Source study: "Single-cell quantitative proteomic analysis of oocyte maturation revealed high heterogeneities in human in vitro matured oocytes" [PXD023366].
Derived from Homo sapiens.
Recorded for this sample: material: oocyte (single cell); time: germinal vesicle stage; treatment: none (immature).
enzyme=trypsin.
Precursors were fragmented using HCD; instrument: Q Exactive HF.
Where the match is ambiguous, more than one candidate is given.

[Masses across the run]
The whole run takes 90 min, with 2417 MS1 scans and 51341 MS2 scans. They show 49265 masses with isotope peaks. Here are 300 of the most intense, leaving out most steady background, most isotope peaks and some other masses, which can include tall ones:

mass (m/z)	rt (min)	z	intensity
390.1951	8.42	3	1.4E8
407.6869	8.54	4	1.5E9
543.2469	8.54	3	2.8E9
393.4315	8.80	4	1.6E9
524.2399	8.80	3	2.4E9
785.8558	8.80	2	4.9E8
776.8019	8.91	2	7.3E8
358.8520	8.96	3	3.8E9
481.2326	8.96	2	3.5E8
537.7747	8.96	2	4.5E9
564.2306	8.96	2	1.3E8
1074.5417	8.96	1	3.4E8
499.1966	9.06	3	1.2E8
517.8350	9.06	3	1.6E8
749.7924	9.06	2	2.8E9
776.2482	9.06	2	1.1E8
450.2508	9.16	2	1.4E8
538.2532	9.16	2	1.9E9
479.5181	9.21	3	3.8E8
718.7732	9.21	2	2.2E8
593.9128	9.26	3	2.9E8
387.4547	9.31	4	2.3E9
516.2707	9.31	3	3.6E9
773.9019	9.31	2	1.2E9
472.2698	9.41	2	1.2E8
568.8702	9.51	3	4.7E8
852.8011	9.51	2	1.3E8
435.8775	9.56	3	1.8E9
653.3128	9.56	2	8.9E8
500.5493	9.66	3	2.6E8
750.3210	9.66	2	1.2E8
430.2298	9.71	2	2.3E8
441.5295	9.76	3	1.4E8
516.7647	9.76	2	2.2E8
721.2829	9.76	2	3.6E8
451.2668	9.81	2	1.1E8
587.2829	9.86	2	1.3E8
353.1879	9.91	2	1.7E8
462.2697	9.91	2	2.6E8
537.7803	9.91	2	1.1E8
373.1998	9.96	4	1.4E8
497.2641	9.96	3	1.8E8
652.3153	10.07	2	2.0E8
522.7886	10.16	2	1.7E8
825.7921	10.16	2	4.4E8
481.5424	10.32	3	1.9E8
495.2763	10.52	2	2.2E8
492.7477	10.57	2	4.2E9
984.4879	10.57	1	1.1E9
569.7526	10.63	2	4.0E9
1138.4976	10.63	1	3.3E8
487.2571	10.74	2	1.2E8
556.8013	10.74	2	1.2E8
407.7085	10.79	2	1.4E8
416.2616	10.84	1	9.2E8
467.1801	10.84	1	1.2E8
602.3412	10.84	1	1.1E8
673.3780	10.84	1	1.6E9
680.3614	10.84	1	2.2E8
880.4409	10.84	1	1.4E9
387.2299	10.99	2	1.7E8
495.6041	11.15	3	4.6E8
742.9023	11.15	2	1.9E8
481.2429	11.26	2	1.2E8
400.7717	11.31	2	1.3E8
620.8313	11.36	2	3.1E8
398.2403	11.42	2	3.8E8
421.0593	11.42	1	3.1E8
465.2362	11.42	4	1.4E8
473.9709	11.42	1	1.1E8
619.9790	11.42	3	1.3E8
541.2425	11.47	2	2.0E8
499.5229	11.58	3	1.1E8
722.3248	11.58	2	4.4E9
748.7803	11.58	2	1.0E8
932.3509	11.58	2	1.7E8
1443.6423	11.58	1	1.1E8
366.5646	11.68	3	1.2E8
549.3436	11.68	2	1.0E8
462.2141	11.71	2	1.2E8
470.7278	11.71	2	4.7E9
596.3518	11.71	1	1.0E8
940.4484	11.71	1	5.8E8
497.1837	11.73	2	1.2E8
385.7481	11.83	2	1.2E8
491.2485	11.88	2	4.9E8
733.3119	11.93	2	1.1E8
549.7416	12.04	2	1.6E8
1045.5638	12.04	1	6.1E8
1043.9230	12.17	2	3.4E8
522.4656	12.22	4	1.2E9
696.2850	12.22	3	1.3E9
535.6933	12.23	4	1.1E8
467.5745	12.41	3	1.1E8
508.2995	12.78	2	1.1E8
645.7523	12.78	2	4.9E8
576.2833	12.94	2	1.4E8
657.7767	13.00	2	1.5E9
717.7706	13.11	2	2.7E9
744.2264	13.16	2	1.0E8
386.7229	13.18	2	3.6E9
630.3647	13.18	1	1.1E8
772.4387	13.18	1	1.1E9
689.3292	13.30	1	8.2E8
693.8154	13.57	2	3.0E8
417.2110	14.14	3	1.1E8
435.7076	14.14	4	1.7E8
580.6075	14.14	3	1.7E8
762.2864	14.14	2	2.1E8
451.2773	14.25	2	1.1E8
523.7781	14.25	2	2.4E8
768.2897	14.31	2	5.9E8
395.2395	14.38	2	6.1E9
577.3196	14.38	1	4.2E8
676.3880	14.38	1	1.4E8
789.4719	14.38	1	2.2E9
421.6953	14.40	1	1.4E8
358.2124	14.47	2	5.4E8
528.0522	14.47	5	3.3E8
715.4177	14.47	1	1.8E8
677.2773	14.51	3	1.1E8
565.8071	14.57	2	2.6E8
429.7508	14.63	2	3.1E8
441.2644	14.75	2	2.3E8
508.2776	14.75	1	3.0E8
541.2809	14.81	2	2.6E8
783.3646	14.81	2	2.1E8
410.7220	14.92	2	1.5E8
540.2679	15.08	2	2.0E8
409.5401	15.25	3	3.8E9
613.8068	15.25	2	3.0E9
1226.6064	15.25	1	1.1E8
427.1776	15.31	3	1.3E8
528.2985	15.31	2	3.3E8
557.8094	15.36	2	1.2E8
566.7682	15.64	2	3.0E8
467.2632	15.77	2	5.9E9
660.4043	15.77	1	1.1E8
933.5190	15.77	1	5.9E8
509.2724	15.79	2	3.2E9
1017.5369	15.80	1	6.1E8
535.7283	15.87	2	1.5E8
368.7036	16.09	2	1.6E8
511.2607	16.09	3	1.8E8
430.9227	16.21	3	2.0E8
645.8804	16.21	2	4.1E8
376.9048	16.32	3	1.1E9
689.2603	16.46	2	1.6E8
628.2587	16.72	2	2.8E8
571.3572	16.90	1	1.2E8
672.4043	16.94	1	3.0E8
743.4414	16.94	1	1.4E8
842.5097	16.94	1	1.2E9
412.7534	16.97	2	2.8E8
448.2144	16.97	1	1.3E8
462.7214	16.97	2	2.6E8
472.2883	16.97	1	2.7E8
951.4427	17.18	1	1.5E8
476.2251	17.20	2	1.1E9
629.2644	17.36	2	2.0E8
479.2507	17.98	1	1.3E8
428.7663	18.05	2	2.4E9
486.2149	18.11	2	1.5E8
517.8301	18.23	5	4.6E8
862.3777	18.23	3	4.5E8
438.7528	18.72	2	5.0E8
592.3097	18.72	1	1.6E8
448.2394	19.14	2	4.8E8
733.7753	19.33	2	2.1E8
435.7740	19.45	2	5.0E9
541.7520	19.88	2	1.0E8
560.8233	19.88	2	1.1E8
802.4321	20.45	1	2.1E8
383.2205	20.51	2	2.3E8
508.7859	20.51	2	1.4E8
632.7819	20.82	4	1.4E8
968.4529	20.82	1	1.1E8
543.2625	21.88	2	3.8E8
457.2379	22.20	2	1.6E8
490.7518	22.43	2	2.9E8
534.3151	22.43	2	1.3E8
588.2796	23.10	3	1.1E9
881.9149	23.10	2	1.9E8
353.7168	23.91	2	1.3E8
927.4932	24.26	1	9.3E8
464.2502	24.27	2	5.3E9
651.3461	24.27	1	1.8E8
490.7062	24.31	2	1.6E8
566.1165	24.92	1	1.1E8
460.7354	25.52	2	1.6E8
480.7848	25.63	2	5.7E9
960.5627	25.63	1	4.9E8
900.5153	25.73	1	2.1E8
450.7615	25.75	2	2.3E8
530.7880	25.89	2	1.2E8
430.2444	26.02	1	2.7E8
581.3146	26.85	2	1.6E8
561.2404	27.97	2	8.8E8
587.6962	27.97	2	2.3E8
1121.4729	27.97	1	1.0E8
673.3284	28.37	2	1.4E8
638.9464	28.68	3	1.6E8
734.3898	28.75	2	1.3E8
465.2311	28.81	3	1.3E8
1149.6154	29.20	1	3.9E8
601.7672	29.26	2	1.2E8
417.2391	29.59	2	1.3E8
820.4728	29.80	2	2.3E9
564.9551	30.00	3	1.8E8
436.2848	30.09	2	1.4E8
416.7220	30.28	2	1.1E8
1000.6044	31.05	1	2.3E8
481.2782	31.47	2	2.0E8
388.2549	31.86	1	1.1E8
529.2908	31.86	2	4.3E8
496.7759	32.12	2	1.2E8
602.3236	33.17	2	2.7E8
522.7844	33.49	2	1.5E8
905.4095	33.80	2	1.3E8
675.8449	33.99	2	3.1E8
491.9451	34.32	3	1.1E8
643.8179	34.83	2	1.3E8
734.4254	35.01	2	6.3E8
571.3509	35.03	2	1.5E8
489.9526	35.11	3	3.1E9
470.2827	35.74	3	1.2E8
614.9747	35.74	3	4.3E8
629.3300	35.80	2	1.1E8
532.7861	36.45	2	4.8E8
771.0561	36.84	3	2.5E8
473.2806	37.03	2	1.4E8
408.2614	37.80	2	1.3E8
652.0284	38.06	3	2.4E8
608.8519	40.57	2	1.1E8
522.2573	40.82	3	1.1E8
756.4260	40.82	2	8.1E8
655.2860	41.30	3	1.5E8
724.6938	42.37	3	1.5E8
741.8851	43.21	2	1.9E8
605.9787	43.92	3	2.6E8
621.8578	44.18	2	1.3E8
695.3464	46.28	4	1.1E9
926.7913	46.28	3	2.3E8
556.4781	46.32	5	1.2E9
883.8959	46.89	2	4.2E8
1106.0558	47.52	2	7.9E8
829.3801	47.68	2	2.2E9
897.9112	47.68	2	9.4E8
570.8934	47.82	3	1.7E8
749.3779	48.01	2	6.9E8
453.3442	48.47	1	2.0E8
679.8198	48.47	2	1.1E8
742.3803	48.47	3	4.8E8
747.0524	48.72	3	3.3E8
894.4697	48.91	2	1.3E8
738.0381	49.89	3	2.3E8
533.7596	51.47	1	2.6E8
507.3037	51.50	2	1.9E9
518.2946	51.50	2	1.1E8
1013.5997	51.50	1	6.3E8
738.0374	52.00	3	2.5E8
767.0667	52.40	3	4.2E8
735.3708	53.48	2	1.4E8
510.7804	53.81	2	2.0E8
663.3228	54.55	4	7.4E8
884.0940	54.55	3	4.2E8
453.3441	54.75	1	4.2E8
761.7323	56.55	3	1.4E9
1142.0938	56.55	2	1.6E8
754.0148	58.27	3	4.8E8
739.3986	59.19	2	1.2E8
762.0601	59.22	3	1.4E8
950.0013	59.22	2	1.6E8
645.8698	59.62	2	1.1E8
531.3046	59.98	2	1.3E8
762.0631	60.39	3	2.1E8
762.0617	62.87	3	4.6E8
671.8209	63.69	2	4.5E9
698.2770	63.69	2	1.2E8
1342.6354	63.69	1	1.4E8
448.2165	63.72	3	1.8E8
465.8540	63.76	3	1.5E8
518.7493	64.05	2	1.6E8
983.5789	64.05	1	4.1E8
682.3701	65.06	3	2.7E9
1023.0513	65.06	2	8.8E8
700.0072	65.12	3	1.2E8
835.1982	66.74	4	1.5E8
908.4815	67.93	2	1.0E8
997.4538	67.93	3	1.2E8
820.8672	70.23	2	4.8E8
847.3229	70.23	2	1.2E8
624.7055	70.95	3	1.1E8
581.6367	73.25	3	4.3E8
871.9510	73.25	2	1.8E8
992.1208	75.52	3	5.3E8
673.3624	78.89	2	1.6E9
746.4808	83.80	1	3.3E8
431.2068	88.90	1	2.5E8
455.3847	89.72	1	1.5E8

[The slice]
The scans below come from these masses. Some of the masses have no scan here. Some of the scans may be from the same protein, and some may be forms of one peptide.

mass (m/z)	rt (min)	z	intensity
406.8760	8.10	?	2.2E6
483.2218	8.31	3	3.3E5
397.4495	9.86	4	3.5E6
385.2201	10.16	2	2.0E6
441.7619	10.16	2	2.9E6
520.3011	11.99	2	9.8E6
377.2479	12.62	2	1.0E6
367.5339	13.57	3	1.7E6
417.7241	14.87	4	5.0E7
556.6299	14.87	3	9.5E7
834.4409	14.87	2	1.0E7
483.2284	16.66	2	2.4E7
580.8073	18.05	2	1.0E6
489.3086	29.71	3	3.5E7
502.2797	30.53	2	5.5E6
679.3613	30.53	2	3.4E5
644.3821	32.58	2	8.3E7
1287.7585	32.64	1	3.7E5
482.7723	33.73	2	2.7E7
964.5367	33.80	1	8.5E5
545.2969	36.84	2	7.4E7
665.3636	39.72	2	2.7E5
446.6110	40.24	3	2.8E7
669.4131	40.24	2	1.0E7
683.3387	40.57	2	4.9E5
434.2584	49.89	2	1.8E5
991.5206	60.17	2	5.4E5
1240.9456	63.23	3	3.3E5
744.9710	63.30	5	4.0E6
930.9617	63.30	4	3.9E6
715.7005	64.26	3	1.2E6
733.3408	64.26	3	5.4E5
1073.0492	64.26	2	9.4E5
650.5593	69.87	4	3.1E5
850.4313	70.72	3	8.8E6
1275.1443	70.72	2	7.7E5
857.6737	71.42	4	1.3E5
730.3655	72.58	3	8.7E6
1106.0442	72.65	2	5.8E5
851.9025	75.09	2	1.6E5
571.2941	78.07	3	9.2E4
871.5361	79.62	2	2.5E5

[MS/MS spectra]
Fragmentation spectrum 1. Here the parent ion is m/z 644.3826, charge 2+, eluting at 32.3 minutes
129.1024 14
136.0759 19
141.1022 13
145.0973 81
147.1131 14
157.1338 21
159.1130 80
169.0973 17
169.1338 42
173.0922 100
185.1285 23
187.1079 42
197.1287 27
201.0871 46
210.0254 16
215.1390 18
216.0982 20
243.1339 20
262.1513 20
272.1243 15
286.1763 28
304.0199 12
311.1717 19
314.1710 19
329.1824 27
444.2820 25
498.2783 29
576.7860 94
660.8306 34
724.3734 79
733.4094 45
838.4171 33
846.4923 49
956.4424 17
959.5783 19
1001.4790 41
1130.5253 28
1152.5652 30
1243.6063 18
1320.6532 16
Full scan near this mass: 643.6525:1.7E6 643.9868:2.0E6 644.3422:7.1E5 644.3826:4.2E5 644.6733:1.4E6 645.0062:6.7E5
Peak identities: 147.11 [y1]; 444.28 [y4]; 733.41 [y7]; 846.49 [y8]; 959.58 [y9]; 329.18 [b3]; 129.10 [y1-H2O]; 311.17 [b3-H2O]
Proposed sequence: ISQILTTSPSLK (confidence 90%)

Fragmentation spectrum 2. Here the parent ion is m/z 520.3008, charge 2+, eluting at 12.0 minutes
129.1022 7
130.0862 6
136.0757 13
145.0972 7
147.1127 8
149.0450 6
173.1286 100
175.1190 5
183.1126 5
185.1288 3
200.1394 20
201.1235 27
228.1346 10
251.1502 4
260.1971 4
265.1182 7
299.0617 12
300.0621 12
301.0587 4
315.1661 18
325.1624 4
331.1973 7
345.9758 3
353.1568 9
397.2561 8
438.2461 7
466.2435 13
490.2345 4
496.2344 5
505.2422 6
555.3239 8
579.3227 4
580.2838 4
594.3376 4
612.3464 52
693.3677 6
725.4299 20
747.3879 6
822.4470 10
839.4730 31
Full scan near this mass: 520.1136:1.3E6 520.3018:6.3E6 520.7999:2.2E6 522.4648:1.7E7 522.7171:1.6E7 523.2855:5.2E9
Peak identities: 147.11 [y1]; 260.20 [y2]; 397.26 [y3]; 555.32 [y5]; 612.35 [y6]; 725.43 [y7]; 839.47 [y8]; 201.12 [b2]; 315.17 [b3]; 129.10 [y1-H2O]; 130.09 [y1-NH3]; 594.34 [y6-H2O]; 822.45 [y8-NH3]; 183.11 [b2-H2O]; 173.13 [a2]; 200.14 [int LN-CO]; 228.13 [int LN]; 251.15 [int HL]; 353.16 [int GGTH]
Proposed sequence: SLNLGGTHLK (confidence 99%)

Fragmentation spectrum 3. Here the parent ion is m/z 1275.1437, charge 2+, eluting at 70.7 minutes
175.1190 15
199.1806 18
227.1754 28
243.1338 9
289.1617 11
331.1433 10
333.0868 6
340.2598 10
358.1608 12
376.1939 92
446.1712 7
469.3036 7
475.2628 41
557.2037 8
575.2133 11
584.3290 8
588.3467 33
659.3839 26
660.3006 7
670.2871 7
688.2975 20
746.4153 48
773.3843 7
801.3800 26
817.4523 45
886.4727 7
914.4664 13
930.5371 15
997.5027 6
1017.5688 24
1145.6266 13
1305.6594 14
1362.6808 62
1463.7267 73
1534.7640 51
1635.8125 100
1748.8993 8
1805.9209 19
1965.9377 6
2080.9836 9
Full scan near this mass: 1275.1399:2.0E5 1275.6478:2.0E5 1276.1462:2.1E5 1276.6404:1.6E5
Peak identities: 175.12 [y1]; 289.16 [y2]; 376.19 [y3]; 475.26 [y4]; 588.35 [y5]; 659.38 [y6]; 746.42 [y7]; 817.45 [y8]; 930.54 [y9]; 1017.57 [y10]; 1145.63 [y11]; 1305.66 [y12]; 1362.68 [y13]; 1463.73 [y14]; 1534.76 [y15]; 1635.81 [y16]; 1748.90 [y17]; 1805.92 [y18]; 1965.94 [y19]; 2080.98 [y20]; 227.18 [b2]; 340.26 [b3]; 469.30 [b4]; 584.33 [b5]; 801.38 [b7]; 914.47 [b8]; 997.50 [b9-H2O]; 199.18 [a2]; 773.38 [a7]; 886.47 [a8]; 243.13 [int LE]; 331.14 [int C[+57.0215]GI]; 333.09 [int DC[+57.0215]G]; 358.16 [int LED]; 446.17 [int DC[+57.0215]GI]
Proposed sequence: LILEDC[+57.0215]GITATGC[+57.0215]QSLASALVSNR (confidence 99%)

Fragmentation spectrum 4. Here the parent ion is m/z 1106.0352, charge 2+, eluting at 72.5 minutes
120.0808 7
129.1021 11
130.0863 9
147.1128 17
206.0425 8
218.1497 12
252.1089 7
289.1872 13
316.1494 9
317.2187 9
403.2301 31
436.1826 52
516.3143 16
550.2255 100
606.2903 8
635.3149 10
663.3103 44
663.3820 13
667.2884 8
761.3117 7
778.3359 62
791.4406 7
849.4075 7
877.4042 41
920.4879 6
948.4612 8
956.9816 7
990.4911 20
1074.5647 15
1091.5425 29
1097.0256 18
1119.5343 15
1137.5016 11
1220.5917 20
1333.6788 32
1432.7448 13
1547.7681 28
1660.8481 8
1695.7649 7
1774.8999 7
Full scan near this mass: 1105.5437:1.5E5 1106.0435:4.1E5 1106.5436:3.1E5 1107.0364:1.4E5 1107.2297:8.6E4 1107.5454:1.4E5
Peak identities: 147.11 [y1]; 317.22 [y3]; 606.29 [y5]; 1074.56 [y11]; 948.46 [y19 2+]; 316.15 [b3]; 1137.50 [b11]; 129.10 [y1-H2O]; 130.09 [y1-NH3]; 1097.03 [prec-H2O 2+]
Proposed sequence: SLDLTDNALGDGGVAALC[+57.0215]EGLK with a sodium ion in place of a proton (+21.982 Da) (unlocalised) (confidence 40%)

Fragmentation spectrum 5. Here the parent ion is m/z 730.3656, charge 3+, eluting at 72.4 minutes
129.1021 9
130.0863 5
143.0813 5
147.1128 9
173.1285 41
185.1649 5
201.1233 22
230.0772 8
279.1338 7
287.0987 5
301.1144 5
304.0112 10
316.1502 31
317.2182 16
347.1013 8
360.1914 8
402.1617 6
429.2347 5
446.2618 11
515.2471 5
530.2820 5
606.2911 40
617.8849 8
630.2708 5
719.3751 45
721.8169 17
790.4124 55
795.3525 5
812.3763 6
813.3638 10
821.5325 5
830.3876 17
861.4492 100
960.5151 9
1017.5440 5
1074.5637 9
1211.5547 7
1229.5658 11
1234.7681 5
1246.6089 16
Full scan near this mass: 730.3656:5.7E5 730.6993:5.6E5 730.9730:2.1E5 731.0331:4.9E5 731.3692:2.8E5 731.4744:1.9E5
Peak identities: 147.11 [y1]; 317.22 [y3]; 446.26 [y4]; 606.29 [y5]; 719.38 [y6]; 360.19 [y6 2+]; 790.41 [y7]; 861.45 [y8]; 960.52 [y9]; 1017.54 [y10]; 1074.56 [y11]; 1246.61 [y13]; 201.12 [b2]; 316.15 [b3]; 429.23 [b4]; 530.28 [b5]; 830.39 [b8]; 1229.57 [b13]; 129.10 [y1-H2O]; 130.09 [y1-NH3]; 812.38 [b8-H2O]; 813.36 [b8-NH3]; 1211.55 [b13-H2O]; 173.13 [a2]; 143.08 [int AA]; 230.08 [int DN]; 287.10 [int GDGG]; 301.11 [int DNA]; 347.10 [int C[+57.0215]EG]; 402.16 [int TDNA]
Proposed sequence: SLDLTDNALGDGGVAALC[+57.0215]EGLK (confidence 99%)

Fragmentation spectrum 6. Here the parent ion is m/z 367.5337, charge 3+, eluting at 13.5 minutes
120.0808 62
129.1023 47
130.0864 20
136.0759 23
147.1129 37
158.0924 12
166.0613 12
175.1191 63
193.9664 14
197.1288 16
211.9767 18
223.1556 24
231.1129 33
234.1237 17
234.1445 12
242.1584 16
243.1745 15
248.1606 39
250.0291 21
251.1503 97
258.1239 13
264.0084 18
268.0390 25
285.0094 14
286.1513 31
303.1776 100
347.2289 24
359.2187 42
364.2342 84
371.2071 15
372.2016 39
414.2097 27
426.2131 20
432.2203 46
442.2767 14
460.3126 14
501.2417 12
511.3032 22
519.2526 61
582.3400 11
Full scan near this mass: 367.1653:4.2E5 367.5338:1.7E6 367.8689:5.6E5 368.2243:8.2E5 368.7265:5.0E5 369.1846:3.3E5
Peak identities: 175.12 [y1]; 303.18 [y2]; 432.22 [y3]; 519.25 [y4]; 251.15 [b2]; 364.23 [b3]; 511.30 [b4]; 582.34 [b5]; 158.09 [y1-NH3]; 286.15 [y2-NH3]; 414.21 [y3-H2O]; 501.24 [y4-H2O]; 223.16 [a2]; 120.08 [imm. F]
Proposed sequence: LHLFASEQR (confidence 99%)

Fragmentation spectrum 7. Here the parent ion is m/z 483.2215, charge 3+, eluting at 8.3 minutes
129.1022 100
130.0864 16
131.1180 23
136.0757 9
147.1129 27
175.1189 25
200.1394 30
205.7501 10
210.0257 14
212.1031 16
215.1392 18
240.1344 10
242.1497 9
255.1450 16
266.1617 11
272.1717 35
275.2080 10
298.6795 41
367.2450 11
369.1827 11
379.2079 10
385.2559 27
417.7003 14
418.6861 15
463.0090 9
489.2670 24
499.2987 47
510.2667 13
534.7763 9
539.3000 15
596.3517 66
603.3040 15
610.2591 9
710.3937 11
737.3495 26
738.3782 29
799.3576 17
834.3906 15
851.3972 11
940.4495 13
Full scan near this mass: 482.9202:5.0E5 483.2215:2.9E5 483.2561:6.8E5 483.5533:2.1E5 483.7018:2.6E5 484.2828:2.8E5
Peak identities: 147.11 [y1]; 489.27 [y5]; 367.25 [b3]; 799.36 [b7]; 129.10 [y1-H2O]; 130.09 [y1-NH3]; 175.12 [b3-H2O 2+]
Proposed sequence: RPISDDDC[+57.0215]PSASK (confidence 90%)

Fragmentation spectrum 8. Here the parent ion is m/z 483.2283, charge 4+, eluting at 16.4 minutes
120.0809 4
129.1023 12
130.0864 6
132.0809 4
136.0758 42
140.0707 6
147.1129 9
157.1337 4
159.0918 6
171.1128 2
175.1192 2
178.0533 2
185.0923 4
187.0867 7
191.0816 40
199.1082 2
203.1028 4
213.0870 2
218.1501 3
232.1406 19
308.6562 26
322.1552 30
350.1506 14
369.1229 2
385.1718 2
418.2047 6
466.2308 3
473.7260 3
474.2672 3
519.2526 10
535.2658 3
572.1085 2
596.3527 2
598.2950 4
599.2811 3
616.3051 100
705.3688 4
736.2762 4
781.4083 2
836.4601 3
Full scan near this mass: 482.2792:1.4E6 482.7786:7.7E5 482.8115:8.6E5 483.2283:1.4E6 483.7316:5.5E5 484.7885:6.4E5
Peak identities: no assignments
Proposed sequence: unassigned

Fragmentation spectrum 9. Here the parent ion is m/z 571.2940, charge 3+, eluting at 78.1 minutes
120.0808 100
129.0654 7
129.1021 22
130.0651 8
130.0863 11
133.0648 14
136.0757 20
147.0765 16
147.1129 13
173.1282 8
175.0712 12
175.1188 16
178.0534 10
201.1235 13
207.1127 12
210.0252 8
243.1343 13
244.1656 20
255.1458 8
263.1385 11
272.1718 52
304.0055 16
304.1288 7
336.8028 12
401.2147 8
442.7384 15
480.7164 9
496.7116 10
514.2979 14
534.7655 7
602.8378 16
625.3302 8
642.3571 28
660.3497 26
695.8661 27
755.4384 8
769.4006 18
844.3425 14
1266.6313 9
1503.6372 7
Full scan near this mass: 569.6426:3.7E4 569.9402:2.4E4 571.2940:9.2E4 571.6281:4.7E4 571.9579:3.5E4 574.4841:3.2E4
Peak identities: 175.12 [y1]; 272.17 [y2]; 401.21 [y3]; 514.30 [y4]; 642.36 [y5]; 755.44 [y6]; 660.35 [y11 2+]; 695.87 [y12 2+]; 769.40 [y13 2+]; 175.07 [b2]; 844.34 [b8]; 255.15 [y2-NH3]; 625.33 [y5-NH3]; 304.13 [b3-H2O]; 147.08 [a2]; 173.13 [int IS-CO]; 201.12 [int IS]; 243.13 [int IE]; 120.08 [imm. F]
Proposed sequence: SSFADISNLLQIEPR and a sodium ion in place of a proton (+21.982 Da), position not fixed by the fragments (confidence 90%)

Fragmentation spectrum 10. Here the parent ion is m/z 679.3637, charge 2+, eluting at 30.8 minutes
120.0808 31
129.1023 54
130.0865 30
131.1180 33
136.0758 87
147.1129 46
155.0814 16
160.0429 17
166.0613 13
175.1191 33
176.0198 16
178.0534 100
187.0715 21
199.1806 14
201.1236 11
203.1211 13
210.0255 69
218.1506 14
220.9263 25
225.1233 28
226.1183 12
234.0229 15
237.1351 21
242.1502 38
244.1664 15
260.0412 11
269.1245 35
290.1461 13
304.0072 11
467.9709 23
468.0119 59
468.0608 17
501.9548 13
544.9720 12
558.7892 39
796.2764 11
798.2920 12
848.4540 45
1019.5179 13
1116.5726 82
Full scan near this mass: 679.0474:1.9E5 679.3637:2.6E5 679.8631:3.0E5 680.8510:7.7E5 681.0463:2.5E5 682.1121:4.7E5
Peak identities: 147.11 [y1]; 848.45 [y8]; 1019.52 [y10]; 1116.57 [y11]; 558.79 [y11 2+]; 242.15 [b2]; 129.10 [y1-H2O]; 130.09 [y1-NH3]; 225.12 [b2-NH3]; 269.12 [int PGN]
Proposed sequence: IQPGNPSCTLSLK (confidence 90%)

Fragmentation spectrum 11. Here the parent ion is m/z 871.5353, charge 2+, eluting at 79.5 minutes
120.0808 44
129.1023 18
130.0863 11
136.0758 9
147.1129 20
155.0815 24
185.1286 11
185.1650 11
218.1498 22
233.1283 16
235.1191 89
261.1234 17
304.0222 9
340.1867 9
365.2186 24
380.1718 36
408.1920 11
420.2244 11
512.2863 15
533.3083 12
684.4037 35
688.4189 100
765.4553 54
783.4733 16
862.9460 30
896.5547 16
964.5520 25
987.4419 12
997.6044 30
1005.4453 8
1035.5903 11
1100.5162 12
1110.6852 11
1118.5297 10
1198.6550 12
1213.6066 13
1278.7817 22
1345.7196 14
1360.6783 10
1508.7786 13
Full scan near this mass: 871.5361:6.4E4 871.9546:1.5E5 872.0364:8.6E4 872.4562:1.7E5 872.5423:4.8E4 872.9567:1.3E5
Peak identities: 684.40 [y6]; 783.47 [y7]; 896.55 [y8]; 997.60 [y9]; 1110.69 [y10]; 1278.78 [y12]; 688.42 [y13 2+]; 765.46 [y15 2+]; 185.17 [a2]; 420.22 [int PGPPA]; 533.31 [int PGPPAL]
Proposed sequence: VIPGPPALTLVPAELVR (confidence 99%)
Another precursor seems to contribute: HPYFYAPELLFFAK, charge 2, m/z 871.95; its peaks: 147.11 [y1]; 218.15 [y2]; 235.12 [b2]; 365.22 [y3]; 512.29 [y4]; 964.55 [y8]; 1005.45 [b8]; 1035.59 [y9]; 1118.53 [b9]; 1198.66 [y10]; 1345.72 [y11]; 1508.78 [y12]

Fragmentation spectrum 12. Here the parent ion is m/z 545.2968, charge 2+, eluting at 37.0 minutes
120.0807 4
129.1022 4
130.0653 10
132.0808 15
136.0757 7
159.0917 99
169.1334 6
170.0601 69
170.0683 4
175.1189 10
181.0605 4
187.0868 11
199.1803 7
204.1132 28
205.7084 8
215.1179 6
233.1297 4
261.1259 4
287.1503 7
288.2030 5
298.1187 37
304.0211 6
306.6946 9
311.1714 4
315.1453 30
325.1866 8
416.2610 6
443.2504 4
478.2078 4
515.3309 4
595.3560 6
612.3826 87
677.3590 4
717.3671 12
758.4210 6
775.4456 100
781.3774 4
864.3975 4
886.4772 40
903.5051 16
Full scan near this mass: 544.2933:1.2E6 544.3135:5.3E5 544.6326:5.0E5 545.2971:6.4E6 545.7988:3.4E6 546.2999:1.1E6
Peak identities: 175.12 [y1]; 288.20 [y2]; 416.26 [y3]; 515.33 [y4]; 612.38 [y5]; 306.69 [y5 2+]; 775.45 [y6]; 903.51 [y7]; 315.15 [b2]; 478.21 [b3]; 595.36 [y5-NH3]; 758.42 [y6-NH3]; 886.48 [y7-NH3]; 298.12 [b2-NH3]; 287.15 [a2]; 325.19 [int PVQ]; 136.08 [imm. Y]; 159.09 [imm. W]
Proposed sequence: WQYPVQIR (confidence 99%)

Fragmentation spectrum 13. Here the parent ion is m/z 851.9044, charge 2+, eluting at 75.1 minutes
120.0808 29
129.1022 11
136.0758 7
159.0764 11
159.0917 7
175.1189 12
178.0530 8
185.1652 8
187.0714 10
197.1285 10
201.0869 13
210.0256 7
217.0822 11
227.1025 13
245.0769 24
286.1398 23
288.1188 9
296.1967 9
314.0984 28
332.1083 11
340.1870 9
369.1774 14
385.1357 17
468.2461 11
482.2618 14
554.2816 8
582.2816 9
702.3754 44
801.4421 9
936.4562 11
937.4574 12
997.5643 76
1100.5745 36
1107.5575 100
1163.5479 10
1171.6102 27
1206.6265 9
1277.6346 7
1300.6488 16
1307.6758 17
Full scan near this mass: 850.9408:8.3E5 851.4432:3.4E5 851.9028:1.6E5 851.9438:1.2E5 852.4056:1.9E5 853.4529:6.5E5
Peak identities: 175.12 [y1]; 702.38 [y5]; 801.44 [y6]; 997.56 [y8]; 1100.57 [y9]; 1171.61 [y10]; 1300.65 [y11]; 245.08 [b2]; 332.11 [b3]; 314.10 [b3-H2O]; 385.14 [b4-H2O]; 217.08 [a2]; 159.08 [int SA]; 197.13 [int PV]; 201.09 [int AE]; 288.12 [int ESA]; 296.20 [int PVV]; 159.09 [imm. W]
Proposed sequence: DESAEACPVVPLWMR (confidence 99%)

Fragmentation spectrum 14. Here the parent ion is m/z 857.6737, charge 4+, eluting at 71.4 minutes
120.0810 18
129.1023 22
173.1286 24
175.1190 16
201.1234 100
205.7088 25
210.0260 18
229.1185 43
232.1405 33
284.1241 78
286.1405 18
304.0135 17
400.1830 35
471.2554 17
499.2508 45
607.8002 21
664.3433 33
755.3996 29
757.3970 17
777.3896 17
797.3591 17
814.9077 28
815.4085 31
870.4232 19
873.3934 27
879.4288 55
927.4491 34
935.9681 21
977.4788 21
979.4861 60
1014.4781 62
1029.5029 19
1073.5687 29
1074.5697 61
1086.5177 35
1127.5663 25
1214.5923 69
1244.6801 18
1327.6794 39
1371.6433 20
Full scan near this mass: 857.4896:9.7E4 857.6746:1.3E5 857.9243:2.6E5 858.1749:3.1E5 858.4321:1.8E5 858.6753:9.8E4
Peak identities: 175.12 [y1]; 232.14 [y2]; 755.40 [y6]; 870.42 [y7]; 927.45 [y8]; 1014.48 [y9]; 1127.57 [y10]; 1214.59 [y11]; 607.80 [y11 2+]; 1327.68 [y12]; 664.34 [y12 2+]; 757.40 [y14 2+]; 814.91 [y15 2+]; 879.43 [y16 2+]; 935.97 [y17 2+]; 979.49 [y18 2+]; 229.12 [b2]; 286.14 [b3]; 400.18 [b4]; 499.25 [b5]; 1371.64 [b14]; 201.12 [a2]; 471.26 [a5]; 815.41 [y15 2+ isotope]
Proposed sequence: DLGNVTADKDGVADVSIEDSVISLSGDHC[+57.0215]IIGR (confidence 99%)

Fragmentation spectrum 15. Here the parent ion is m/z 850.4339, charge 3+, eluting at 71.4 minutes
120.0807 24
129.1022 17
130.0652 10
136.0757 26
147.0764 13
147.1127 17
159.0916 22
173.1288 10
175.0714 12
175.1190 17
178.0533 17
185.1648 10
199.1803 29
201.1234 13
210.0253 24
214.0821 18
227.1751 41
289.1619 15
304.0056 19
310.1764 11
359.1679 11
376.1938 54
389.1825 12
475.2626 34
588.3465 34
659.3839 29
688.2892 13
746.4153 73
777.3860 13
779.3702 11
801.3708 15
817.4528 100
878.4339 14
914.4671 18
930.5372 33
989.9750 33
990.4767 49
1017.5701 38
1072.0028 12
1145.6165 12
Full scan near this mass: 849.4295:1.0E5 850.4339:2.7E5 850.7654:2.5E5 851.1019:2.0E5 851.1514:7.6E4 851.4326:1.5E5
The same neutral mass as scan 3, at another charge. Shared peaks include scan 3's y3, y4, y5, y6, y7, y8, y9 and y10.
Peak identities: 175.12 [y1]; 289.16 [y2]; 376.19 [y3]; 475.26 [y4]; 588.35 [y5]; 659.38 [y6]; 746.42 [y7]; 817.45 [y8]; 930.54 [y9]; 1017.57 [y10]; 227.18 [b2]; 914.47 [b8]; 359.17 [y3-NH3]; 199.18 [a2]; 173.13 [int SL-CO]; 201.12 [int SL]
Proposed sequence: LILEDC[+57.0215]GITATGC[+57.0215]QSLASALVSNR (confidence 99%)

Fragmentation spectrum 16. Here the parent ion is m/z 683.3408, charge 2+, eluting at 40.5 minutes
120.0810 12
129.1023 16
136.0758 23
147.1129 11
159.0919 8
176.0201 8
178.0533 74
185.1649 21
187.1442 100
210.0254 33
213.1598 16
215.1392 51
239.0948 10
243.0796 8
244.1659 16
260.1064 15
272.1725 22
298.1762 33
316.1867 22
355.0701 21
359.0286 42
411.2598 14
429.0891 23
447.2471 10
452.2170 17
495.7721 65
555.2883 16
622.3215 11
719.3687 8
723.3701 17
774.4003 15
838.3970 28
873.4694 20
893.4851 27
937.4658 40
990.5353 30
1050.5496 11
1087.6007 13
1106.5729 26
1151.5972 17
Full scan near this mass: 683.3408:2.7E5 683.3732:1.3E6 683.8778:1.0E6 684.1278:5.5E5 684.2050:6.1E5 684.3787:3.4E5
Peak identities: 147.11 [y1]; 1106.57 [y10]; 260.11 [b2]; 129.10 [y1-H2O]; 120.08 [imm. F]
Proposed sequence: VC[+57.0215]PTEIVAFSDK (confidence 40%)

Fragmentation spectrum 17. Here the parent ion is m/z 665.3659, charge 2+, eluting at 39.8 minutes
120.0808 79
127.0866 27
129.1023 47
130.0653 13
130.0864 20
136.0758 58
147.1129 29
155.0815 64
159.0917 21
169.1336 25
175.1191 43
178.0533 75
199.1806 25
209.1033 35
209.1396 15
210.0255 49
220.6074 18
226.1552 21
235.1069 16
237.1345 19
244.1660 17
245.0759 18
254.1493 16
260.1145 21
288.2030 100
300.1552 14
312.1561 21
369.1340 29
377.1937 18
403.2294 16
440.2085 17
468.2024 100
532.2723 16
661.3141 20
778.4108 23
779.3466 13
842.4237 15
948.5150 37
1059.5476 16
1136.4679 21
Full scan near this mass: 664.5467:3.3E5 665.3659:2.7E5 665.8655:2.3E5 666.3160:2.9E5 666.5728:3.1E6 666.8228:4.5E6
Peak identities: 147.11 [y1]; 778.41 [y6]; 948.52 [y8]; 155.08 [b2]; 254.15 [b3]; 129.10 [y1-H2O]; 130.09 [y1-NH3]; 1059.55 [y9-NH3]; 127.09 [a2]; 226.16 [a3]; 120.08 [imm. F]
Proposed sequence: GPVQGIINFEQK (confidence 80%)

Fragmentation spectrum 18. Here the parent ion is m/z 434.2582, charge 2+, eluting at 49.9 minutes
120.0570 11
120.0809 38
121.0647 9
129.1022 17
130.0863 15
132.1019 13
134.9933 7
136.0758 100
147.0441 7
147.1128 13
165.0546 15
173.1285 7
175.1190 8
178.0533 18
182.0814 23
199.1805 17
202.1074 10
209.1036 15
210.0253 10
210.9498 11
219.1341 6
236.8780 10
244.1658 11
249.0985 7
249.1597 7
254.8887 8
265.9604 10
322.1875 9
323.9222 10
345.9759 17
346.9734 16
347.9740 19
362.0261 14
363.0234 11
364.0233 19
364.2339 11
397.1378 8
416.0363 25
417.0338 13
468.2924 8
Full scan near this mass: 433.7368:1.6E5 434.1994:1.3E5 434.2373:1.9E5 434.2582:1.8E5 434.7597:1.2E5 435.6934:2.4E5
Peak identities: 132.10 [y1]; 219.13 [y2]; 364.23 [b3]; 199.18 [a2]
Proposed sequence: LLHWVSL (confidence 25%)

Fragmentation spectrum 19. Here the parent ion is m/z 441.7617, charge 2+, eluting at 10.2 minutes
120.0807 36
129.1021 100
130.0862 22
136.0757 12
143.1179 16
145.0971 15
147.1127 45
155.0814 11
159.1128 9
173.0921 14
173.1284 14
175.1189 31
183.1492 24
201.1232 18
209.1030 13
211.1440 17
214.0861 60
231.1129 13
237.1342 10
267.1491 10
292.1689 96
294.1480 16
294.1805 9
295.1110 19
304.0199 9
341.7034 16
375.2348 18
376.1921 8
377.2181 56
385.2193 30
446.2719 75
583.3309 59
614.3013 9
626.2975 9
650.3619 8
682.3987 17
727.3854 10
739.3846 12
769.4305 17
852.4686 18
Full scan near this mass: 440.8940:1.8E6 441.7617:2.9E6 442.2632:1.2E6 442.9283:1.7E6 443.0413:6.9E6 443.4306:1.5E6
Peak identities: 175.12 [y1]; 375.23 [y3]; 446.27 [y4]; 583.33 [y5]; 292.17 [y5 2+]; 682.40 [y6]; 341.70 [y6 2+]; 769.43 [y7]; 385.22 [y7 2+]; 201.12 [b2]; 173.13 [a2]
Proposed sequence: LSVHALSR (confidence 99%)

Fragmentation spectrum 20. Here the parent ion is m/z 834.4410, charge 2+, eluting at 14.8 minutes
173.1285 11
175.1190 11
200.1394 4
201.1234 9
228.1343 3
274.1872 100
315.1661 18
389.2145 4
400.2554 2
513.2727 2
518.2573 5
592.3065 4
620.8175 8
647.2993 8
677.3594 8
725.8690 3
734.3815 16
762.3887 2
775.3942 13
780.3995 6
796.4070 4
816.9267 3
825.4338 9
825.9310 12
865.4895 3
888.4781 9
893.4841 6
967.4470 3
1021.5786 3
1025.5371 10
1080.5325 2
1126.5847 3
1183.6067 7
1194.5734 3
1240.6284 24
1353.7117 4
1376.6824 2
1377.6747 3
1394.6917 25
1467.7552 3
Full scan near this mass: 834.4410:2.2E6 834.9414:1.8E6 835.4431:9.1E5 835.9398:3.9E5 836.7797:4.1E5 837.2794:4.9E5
Relative to scan 2, the neutral mass is about 628.28 Da heavier. The peaks in common include that scan's b2 and b3. Moved by the same mass: scan 2's y1 to 775.39 (y6 here), y2 to 888.48 (y7 here), y3 to 1025.54 (y8 here), y5 to 1183.61 (y10 here), y6 to 1240.63 (y11 here).
Peak identities: 175.12 [y1]; 274.19 [y2]; 389.21 [y3]; 518.26 [y4]; 647.30 [y5]; 775.39 [y6]; 888.48 [y7]; 1025.54 [y8]; 513.27 [y8 2+]; 1126.58 [y9]; 1183.61 [y10]; 592.31 [y10 2+]; 1240.63 [y11]; 620.82 [y11 2+]; 1353.71 [y12]; 677.36 [y12 2+]; 1467.76 [y13]; 734.38 [y13 2+]; 201.12 [b2]; 315.17 [b3]; 780.40 [b8]; 893.48 [b9]; 1021.58 [b10]; 1394.69 [b13]; 725.87 [y13-NH3 2+]; 762.39 [b8-H2O]; 1376.68 [b13-H2O]; 1377.67 [b13-NH3]; 173.13 [a2]; 865.49 [a9]; 825.43 [prec-H2O 2+]; 825.93 [prec-NH3 2+]; 200.14 [int LN-CO]; 228.13 [int LN]
Proposed sequence: SLNLGGTHLKEEDVR (confidence 99%)

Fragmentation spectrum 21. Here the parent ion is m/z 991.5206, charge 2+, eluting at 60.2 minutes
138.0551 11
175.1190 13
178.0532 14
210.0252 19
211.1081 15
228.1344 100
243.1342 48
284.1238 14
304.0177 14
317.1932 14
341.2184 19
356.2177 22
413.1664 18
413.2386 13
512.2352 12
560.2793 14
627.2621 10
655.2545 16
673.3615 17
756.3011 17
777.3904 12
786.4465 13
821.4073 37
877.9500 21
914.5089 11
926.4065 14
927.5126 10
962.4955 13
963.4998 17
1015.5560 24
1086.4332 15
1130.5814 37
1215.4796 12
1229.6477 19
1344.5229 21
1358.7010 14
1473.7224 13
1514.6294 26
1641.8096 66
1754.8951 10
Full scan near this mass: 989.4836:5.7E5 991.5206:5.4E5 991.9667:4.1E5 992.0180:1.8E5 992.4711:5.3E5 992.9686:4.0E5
Peak identities: 175.12 [y1]; 317.19 [y3]; 560.28 [y5]; 673.36 [y6]; 786.45 [y7]; 914.51 [y8]; 1015.56 [y9]; 1130.58 [y10]; 1229.65 [y11]; 1358.70 [y12]; 1473.72 [y13]; 1641.81 [y15]; 821.41 [y15 2+]; 1754.90 [y16]; 877.95 [y16 2+]; 228.13 [b2]; 341.22 [b3]; 211.11 [b2-NH3]; 284.12 [int PAD]; 413.17 [int PADE]; 512.24 [int PADEV]; 627.26 [int PADEVD]
Proposed sequence: VQLPADEVDTQLLQDAAR (confidence 99%)

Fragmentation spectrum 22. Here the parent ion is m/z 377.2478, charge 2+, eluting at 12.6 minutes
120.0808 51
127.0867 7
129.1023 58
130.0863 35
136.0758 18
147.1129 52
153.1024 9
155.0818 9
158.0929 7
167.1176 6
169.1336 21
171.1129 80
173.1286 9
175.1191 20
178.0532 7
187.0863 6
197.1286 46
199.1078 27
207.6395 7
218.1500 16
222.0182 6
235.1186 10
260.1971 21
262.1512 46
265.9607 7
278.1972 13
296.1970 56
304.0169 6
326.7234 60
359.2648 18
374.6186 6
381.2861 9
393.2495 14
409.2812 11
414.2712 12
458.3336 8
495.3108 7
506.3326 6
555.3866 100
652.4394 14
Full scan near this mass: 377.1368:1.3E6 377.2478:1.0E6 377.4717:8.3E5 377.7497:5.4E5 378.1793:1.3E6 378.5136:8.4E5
Peak identities: 147.11 [y1]; 260.20 [y2]; 359.26 [y3]; 458.33 [y4]; 555.39 [y5]; 278.20 [y5 2+]; 652.44 [y6]; 326.72 [y6 2+]; 199.11 [b2]; 129.10 [y1-H2O]; 130.09 [y1-NH3]; 171.11 [a2]; 169.13 [int PV-CO]; 197.13 [int PV]; 296.20 [int PVV]; 393.25 [int PPVV]; 409.28 [int PVVI]; 506.33 [int PPVVI]
Proposed sequence: TPPVVIK (confidence 99%)

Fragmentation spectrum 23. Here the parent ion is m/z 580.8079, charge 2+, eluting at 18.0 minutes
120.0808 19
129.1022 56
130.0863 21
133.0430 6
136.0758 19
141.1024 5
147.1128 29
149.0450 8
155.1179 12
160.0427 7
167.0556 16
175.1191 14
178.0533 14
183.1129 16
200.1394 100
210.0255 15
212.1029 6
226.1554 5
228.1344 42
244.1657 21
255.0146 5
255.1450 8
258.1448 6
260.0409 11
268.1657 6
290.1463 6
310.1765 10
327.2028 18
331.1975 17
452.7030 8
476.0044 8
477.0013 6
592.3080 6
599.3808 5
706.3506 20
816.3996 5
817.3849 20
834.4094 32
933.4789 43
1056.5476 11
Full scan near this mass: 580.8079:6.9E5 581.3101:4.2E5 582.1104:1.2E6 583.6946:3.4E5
Peak identities: 147.11 [y1]; 244.17 [y2]; 331.20 [y3]; 592.31 [y5]; 706.35 [y6]; 834.41 [y7]; 933.48 [y8]; 228.13 [b2]; 327.20 [b3]; 129.10 [y1-H2O]; 130.09 [y1-NH3]; 226.16 [y2-H2O]; 816.40 [y7-H2O]; 817.38 [y7-NH3]; 310.18 [b3-NH3]; 200.14 [a2]; 120.08 [imm. F]
Proposed sequence: NLVQNNFSPK (confidence 99%)

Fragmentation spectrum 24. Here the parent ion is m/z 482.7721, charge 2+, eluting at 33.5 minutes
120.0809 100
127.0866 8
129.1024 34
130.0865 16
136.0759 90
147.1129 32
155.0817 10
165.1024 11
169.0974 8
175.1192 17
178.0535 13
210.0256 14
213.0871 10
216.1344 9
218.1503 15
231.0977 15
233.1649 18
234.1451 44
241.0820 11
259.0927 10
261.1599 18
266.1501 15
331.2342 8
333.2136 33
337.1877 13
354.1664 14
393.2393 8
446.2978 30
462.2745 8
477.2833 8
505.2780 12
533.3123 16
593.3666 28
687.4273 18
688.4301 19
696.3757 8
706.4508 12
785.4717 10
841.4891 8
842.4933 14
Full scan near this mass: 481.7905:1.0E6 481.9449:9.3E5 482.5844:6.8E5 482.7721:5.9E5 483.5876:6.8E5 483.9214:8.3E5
Peak identities: 147.11 [y1]; 234.15 [y2]; 333.21 [y3]; 446.30 [y4]; 593.37 [y5]; 706.45 [y6]; 259.09 [b2]; 129.10 [y1-H2O]; 130.09 [y1-NH3]; 216.13 [y2-H2O]; 241.08 [b2-H2O]; 354.17 [b3-H2O]; 231.10 [a2]; 233.16 [int LF-CO]; 261.16 [int LF]; 120.08 [imm. F]
Proposed sequence: EELFIVSK (confidence 99%)
Another precursor seems to contribute: KSEIEYYAMLAK, charge 3, m/z 482.58; its peaks: 218.15 [y2]; 331.23 [y3]; 462.27 [y4]; 533.31 [y5]; 696.38 [y6]

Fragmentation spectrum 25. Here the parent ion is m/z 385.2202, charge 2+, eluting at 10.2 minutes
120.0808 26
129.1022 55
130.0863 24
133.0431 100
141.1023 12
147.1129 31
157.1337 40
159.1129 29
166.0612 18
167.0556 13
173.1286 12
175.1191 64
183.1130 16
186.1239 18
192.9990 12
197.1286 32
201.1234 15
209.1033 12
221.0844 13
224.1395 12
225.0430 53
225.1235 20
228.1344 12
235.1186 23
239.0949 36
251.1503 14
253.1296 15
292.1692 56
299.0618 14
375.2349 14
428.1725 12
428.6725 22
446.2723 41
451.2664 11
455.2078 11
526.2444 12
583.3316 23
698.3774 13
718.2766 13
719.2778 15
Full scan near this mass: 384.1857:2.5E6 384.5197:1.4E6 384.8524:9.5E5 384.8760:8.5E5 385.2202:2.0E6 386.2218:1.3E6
Compared with scan 19, the neutral mass is about 113.08 Da lighter. The two peak together, so the shorter may have broken off the longer in the ion source. Recurring here: scan 19's y1, y3, y4, y5 and y5 2+.
Peak identities: 175.12 [y1]; 375.23 [y3]; 446.27 [y4]; 583.33 [y5]; 292.17 [y5 2+]; 159.11 [a2]
Proposed sequence: SVHALSR (confidence 95%)

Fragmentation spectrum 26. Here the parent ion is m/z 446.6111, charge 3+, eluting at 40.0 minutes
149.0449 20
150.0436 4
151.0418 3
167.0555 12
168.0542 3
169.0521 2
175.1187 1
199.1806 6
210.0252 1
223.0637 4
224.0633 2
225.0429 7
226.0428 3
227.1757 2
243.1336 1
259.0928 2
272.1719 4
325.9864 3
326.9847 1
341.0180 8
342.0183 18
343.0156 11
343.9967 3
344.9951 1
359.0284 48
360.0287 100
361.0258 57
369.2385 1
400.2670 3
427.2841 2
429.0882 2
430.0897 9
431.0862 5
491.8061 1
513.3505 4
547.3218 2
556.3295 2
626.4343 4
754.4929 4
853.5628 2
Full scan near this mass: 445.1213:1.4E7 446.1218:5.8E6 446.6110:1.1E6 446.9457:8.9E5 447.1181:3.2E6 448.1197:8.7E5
Peak identities: 175.12 [y1]; 272.17 [y2]; 400.27 [y3]; 513.35 [y4]; 626.43 [y5]; 754.49 [y6]; 853.56 [y7]; 427.28 [y7 2+]; 491.81 [y8 2+]; 556.33 [y9 2+]; 227.18 [b2]; 369.24 [y6-NH3 2+]; 547.32 [y9-H2O 2+]; 199.18 [a2]
Proposed sequence: LLEEVQLLKPR (confidence 90%)

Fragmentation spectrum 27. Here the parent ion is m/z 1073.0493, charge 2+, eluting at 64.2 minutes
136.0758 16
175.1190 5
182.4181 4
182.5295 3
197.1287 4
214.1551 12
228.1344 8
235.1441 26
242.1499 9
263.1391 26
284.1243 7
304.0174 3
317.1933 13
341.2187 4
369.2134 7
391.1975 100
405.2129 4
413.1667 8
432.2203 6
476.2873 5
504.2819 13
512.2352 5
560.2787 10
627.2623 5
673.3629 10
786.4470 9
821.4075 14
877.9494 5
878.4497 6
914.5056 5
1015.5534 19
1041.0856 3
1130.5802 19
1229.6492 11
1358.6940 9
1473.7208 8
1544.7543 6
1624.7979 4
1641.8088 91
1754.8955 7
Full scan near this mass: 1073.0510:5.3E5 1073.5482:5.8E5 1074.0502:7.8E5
Against scan 21, this peptide measures about 163.06 Da heavier. Shared peaks include scan 21's y10, y11, y12, y13, y15, y15 2+, y16 and y16 2+. Moved by the same mass: that scan's b2 to 391.20 (b3 here), b3 to 504.28 (b4 here).
Peak identities: 175.12 [y1]; 317.19 [y3]; 432.22 [y4]; 560.28 [y5]; 673.36 [y6]; 786.45 [y7]; 914.51 [y8]; 1015.55 [y9]; 1130.58 [y10]; 1229.65 [y11]; 1358.69 [y12]; 1473.72 [y13]; 1544.75 [y14]; 1641.81 [y15]; 821.41 [y15 2+]; 1754.90 [y16]; 877.95 [y16 2+]; 263.14 [b2]; 391.20 [b3]; 504.28 [b4]; 235.14 [a2]; 476.29 [a4]; 214.16 [int QL-CO]; 228.13 [int VQ]; 242.15 [int QL]; 284.12 [int PAD]; 341.22 [int VQL]; 413.17 [int PADE]; 512.24 [int PADEV]; 627.26 [int PADEVD]; 136.08 [imm. Y]; 878.45 [y16 2+ isotope]
Proposed sequence: YVQLPADEVDTQLLQDAAR (confidence 99%)

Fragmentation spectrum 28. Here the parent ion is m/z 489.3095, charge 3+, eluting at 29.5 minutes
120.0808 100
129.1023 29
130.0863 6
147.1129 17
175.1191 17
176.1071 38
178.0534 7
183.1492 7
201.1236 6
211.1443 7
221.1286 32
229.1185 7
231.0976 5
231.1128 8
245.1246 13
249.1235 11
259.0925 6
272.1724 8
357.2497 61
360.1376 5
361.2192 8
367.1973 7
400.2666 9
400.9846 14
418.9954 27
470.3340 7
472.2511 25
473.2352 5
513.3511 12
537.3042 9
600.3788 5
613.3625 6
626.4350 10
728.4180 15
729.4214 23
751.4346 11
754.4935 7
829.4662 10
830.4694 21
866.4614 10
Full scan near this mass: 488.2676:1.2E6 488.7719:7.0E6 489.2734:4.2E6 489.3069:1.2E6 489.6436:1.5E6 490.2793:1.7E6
Against scan 26, this peptide measures about 128.10 Da heavier. Recurring here: that scan's y1, y2, y3, y4, y5 and y6.
Peak identities: 175.12 [y1]; 272.17 [y2]; 400.27 [y3]; 513.35 [y4]; 626.44 [y5]; 754.49 [y6]
Proposed sequence: KLLEEVQLLKPR (confidence 90%)
Another precursor seems to contribute: FTEEIPLK, charge 2, m/z 488.77; its peaks: 147.11 [y1]; 249.12 [b2]; 357.25 [y3]; 470.33 [y4]; 728.42 [y6]; 829.47 [y7]

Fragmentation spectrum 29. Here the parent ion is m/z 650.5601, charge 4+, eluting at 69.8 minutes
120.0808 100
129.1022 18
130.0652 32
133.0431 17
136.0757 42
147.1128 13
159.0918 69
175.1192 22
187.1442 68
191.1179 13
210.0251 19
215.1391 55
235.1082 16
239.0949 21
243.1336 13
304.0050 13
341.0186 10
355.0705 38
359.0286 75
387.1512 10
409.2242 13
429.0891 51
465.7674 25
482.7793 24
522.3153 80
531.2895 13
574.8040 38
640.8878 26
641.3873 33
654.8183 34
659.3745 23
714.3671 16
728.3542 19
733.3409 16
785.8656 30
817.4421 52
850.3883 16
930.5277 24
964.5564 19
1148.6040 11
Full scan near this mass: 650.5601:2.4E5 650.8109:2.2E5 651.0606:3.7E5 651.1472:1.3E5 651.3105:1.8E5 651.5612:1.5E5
Peak identities: 175.12 [y1]; 522.32 [y4]; 659.37 [y5]; 817.44 [y7]; 409.22 [y7 2+]; 930.53 [y8]; 465.77 [y8 2+]; 531.29 [y9 2+]; 1148.60 [y10]; 574.80 [y10 2+]; 654.82 [y11 2+]; 728.35 [y12 2+]; 785.87 [y13 2+]; 850.39 [y14 2+]; 215.14 [b2]; 714.37 [b6]; 187.14 [a2]; 243.13 [int IE]; 387.15 [int EEQ]; 120.08 [imm. F]; 133.04 [imm. C(cam)]; 159.09 [imm. W]
Proposed sequence: TLIEEQWEDFC[+57.0215]SMLGTHPHLR (confidence 99%)

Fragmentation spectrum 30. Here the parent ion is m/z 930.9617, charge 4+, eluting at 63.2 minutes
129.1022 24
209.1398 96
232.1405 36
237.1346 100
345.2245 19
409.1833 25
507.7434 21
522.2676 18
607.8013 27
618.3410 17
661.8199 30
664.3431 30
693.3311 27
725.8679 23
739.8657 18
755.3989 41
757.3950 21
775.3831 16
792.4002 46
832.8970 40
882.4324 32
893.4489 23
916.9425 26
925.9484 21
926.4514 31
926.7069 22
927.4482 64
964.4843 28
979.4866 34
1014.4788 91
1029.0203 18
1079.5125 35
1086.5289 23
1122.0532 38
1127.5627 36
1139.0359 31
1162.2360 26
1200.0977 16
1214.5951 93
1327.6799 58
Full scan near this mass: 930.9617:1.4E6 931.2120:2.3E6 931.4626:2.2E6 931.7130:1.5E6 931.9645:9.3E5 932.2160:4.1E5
Compared with scan 14, this peptide measures about 293.15 Da heavier. Recurring here: scan 14's y9, y10, y11, y11 2+, y12, y12 2+, y14 2+ and y18 2+. Shifted by that mass: that scan's b2 to 522.27 (b5 here), b4 to 693.33 (b7 here), b5 to 792.40 (b8 here).
Peak identities: 232.14 [y2]; 345.22 [y3]; 618.34 [y5]; 755.40 [y6]; 927.45 [y8]; 1014.48 [y9]; 507.74 [y9 2+]; 1127.56 [y10]; 1214.60 [y11]; 607.80 [y11 2+]; 1327.68 [y12]; 664.34 [y12 2+]; 757.40 [y14 2+]; 979.49 [y18 2+]; 1029.02 [y19 2+]; 1086.53 [y20 2+]; 1122.05 [y21 2+]; 1200.10 [y23 2+]; 1162.24 [y34 3+]; 237.13 [b2]; 409.18 [b4]; 522.27 [b5]; 693.33 [b7]; 792.40 [b8]; 893.45 [b9]; 964.48 [b10]; 1079.51 [b11]; 661.82 [b13 2+]; 739.87 [b15 2+]; 775.38 [b16 2+]; 832.90 [b17 2+]; 882.43 [b18 2+]; 925.95 [b19 2+]; 916.94 [b19-H2O 2+]; 1139.04 [b23-H2O 2+]; 209.14 [a2]; 926.45 [prec-H2O 4+]; 926.71 [prec-NH3 4+]
Proposed sequence: HVGDLGNVTADKDGVADVSIEDSVISLSGDHC[+57.0215]IIGR (confidence 99%)

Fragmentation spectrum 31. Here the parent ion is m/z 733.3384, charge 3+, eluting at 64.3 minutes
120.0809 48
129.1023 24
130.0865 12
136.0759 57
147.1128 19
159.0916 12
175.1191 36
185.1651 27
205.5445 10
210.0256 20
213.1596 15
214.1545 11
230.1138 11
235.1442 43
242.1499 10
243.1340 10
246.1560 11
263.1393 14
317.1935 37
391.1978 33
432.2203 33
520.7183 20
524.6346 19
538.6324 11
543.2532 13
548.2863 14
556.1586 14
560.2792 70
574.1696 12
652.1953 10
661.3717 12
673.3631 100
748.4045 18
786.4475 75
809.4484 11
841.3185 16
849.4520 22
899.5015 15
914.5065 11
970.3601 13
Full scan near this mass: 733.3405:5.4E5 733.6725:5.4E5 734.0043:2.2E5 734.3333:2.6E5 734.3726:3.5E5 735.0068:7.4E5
Against scan 27, this peptide measures about 52.91 Da heavier. Recurring here: scan 27's b3, y1, y3, y4, y5, y6, y7 and y8.
Peak identities: 175.12 [y1]; 246.16 [y2]; 317.19 [y3]; 432.22 [y4]; 560.28 [y5]; 673.36 [y6]; 786.45 [y7]; 914.51 [y8]; 263.14 [b2]; 391.20 [b3]; 543.25 [y5-NH3]; 235.14 [a2]; 214.15 [int QL-CO]; 230.11 [int TQ]; 242.15 [int QL]; 136.08 [imm. Y]
Proposed sequence: YVQLPADEVDTQLLQDAAR with an iron(III) ion in place of three protons (+52.911 Da); the site is not settled (confidence 90%)

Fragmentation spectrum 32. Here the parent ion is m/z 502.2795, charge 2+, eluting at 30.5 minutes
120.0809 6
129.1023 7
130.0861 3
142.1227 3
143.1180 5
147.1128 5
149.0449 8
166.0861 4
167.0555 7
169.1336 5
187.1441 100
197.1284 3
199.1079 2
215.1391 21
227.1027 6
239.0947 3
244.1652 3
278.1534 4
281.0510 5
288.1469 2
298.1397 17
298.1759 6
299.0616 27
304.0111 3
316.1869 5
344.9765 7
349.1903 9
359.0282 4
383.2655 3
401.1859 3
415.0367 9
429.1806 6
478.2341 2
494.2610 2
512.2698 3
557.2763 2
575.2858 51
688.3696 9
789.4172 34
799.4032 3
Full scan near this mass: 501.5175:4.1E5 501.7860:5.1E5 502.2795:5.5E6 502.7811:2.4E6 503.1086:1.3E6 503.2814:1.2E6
Peak identities: 147.11 [y1]; 278.15 [y2]; 349.19 [y3]; 478.23 [y4]; 575.29 [y5]; 288.15 [y5 2+]; 688.37 [y6]; 789.42 [y7]; 215.14 [b2]; 316.19 [b3]; 129.10 [y1-H2O]; 130.09 [y1-NH3]; 557.28 [y5-H2O]; 197.13 [b2-H2O]; 298.18 [b3-H2O]; 187.14 [a2]; 199.11 [int PE-CO]; 227.10 [int PE]; 298.14 [int PEA]; 429.18 [int PEAM]
Proposed sequence: TLTLPEAMK (confidence 99%)

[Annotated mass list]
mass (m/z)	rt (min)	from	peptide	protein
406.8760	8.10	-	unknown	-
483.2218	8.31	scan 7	RPISDDDC[+57.0215]PSASK	UHRF2
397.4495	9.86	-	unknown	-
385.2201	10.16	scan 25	SVHALSR	DNAJC13
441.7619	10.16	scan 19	LSVHALSR	DNAJC13
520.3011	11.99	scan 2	SLNLGGTHLK	NLRP5
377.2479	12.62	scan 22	TPPVVIK	SYAP1
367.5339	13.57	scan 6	LHLFASEQR	DNAJC13
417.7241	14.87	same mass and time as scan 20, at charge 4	SLNLGGTHLKEEDVR	NLRP5
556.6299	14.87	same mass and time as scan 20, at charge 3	SLNLGGTHLKEEDVR	NLRP5
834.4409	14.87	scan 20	SLNLGGTHLKEEDVR	NLRP5
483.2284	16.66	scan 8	unknown	-
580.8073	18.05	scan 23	NLVQNNFSPK	NLRP5
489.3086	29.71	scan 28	KLLEEVQLLKPR	NLRP5
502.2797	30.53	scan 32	TLTLPEAMK	ZP2
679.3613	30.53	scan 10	IQPGNPSCTLSLK	a variant or close relative of AP1B1
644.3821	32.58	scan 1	ISQILTTSPSLK	NLRP5
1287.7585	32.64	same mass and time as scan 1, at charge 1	ISQILTTSPSLK	NLRP5
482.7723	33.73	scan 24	EELFIVSK	AKR1B1
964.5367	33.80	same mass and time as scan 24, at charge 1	EELFIVSK	AKR1B1
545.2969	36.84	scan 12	WQYPVQIR	NLRP5
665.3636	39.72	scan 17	GPVQGIINFEQK (uncertain)	SOD1, if the peptide is right
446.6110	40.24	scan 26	LLEEVQLLKPR	NLRP5
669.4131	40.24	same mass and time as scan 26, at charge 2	LLEEVQLLKPR	NLRP5
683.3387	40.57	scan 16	VC[+57.0215]PTEIVAFSDK (only a guess)	PRDX3, if the peptide is right
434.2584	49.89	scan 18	LLHWVSL (only a guess)	NLRP5, if the peptide is right
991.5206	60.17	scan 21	VQLPADEVDTQLLQDAAR	LSM2
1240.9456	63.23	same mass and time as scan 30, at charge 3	HVGDLGNVTADKDGVADVSIEDSVISLSGDHC[+57.0215]IIGR	SOD1
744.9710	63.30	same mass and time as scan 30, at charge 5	HVGDLGNVTADKDGVADVSIEDSVISLSGDHC[+57.0215]IIGR	SOD1
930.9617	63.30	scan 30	HVGDLGNVTADKDGVADVSIEDSVISLSGDHC[+57.0215]IIGR	SOD1
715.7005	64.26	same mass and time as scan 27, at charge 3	YVQLPADEVDTQLLQDAAR	LSM2
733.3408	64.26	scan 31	YVQLPADEVDTQLLQDAAR with an iron(III) ion in place of three protons (+52.911 Da) (unlocalised)	LSM2
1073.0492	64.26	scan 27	YVQLPADEVDTQLLQDAAR	LSM2
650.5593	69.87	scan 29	TLIEEQWEDFC[+57.0215]SMLGTHPHLR	NLRP5
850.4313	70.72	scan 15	LILEDC[+57.0215]GITATGC[+57.0215]QSLASALVSNR	NLRP5
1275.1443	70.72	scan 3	LILEDC[+57.0215]GITATGC[+57.0215]QSLASALVSNR	NLRP5
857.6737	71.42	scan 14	DLGNVTADKDGVADVSIEDSVISLSGDHC[+57.0215]IIGR	SOD1
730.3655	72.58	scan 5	SLDLTDNALGDGGVAALC[+57.0215]EGLK	NLRP5
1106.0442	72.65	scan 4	SLDLTDNALGDGGVAALC[+57.0215]EGLK and a sodium ion in place of a proton (+21.982 Da), position not fixed by the fragments (only a guess)	NLRP5, if the peptide is right
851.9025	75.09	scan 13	DESAEACPVVPLWMR	NLRP5
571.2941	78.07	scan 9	SSFADISNLLQIEPR, carrying a sodium ion in place of a proton (+21.982 Da) at an undetermined site	TOMM34
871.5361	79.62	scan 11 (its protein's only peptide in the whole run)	VIPGPPALTLVPAELVR	CSF1R (rests on one peptide)

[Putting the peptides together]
- Scans 1, 2, 3, 5, 12, 13, 15, 20, 23, 26, 28 and 29: 11 peptides of NACHT, LRR and PYD domains-containing protein 5 (NLRP5, P59047). These scans cover residues 747-761, 764-784, 841-855, 886-897, 928-951, 1069-1090, 1128-1137 and 1161-1180 of its 1200 residues. Scans 4 and 18 may belong here too.
- Scans 6, 19 and 25: 3 peptides of DnaJ homolog subfamily C member 13 (DNAJC13, O75165). These scans cover residues 179-187 and 1581-1588 of its 2243 residues.
- Scans 14 and 30: 2 peptides of Superoxide dismutase [Cu-Zn] (SOD1, P00441). These scans cover residues 81-116 of its 154 residues. Scan 17 may belong here too.
- Scans 21, 27 and 31: 2 peptides of U6 snRNA-associated Sm-like protein LSm2 (LSM2, Q9Y333). These scans cover residues 69-87 of its 95 residues.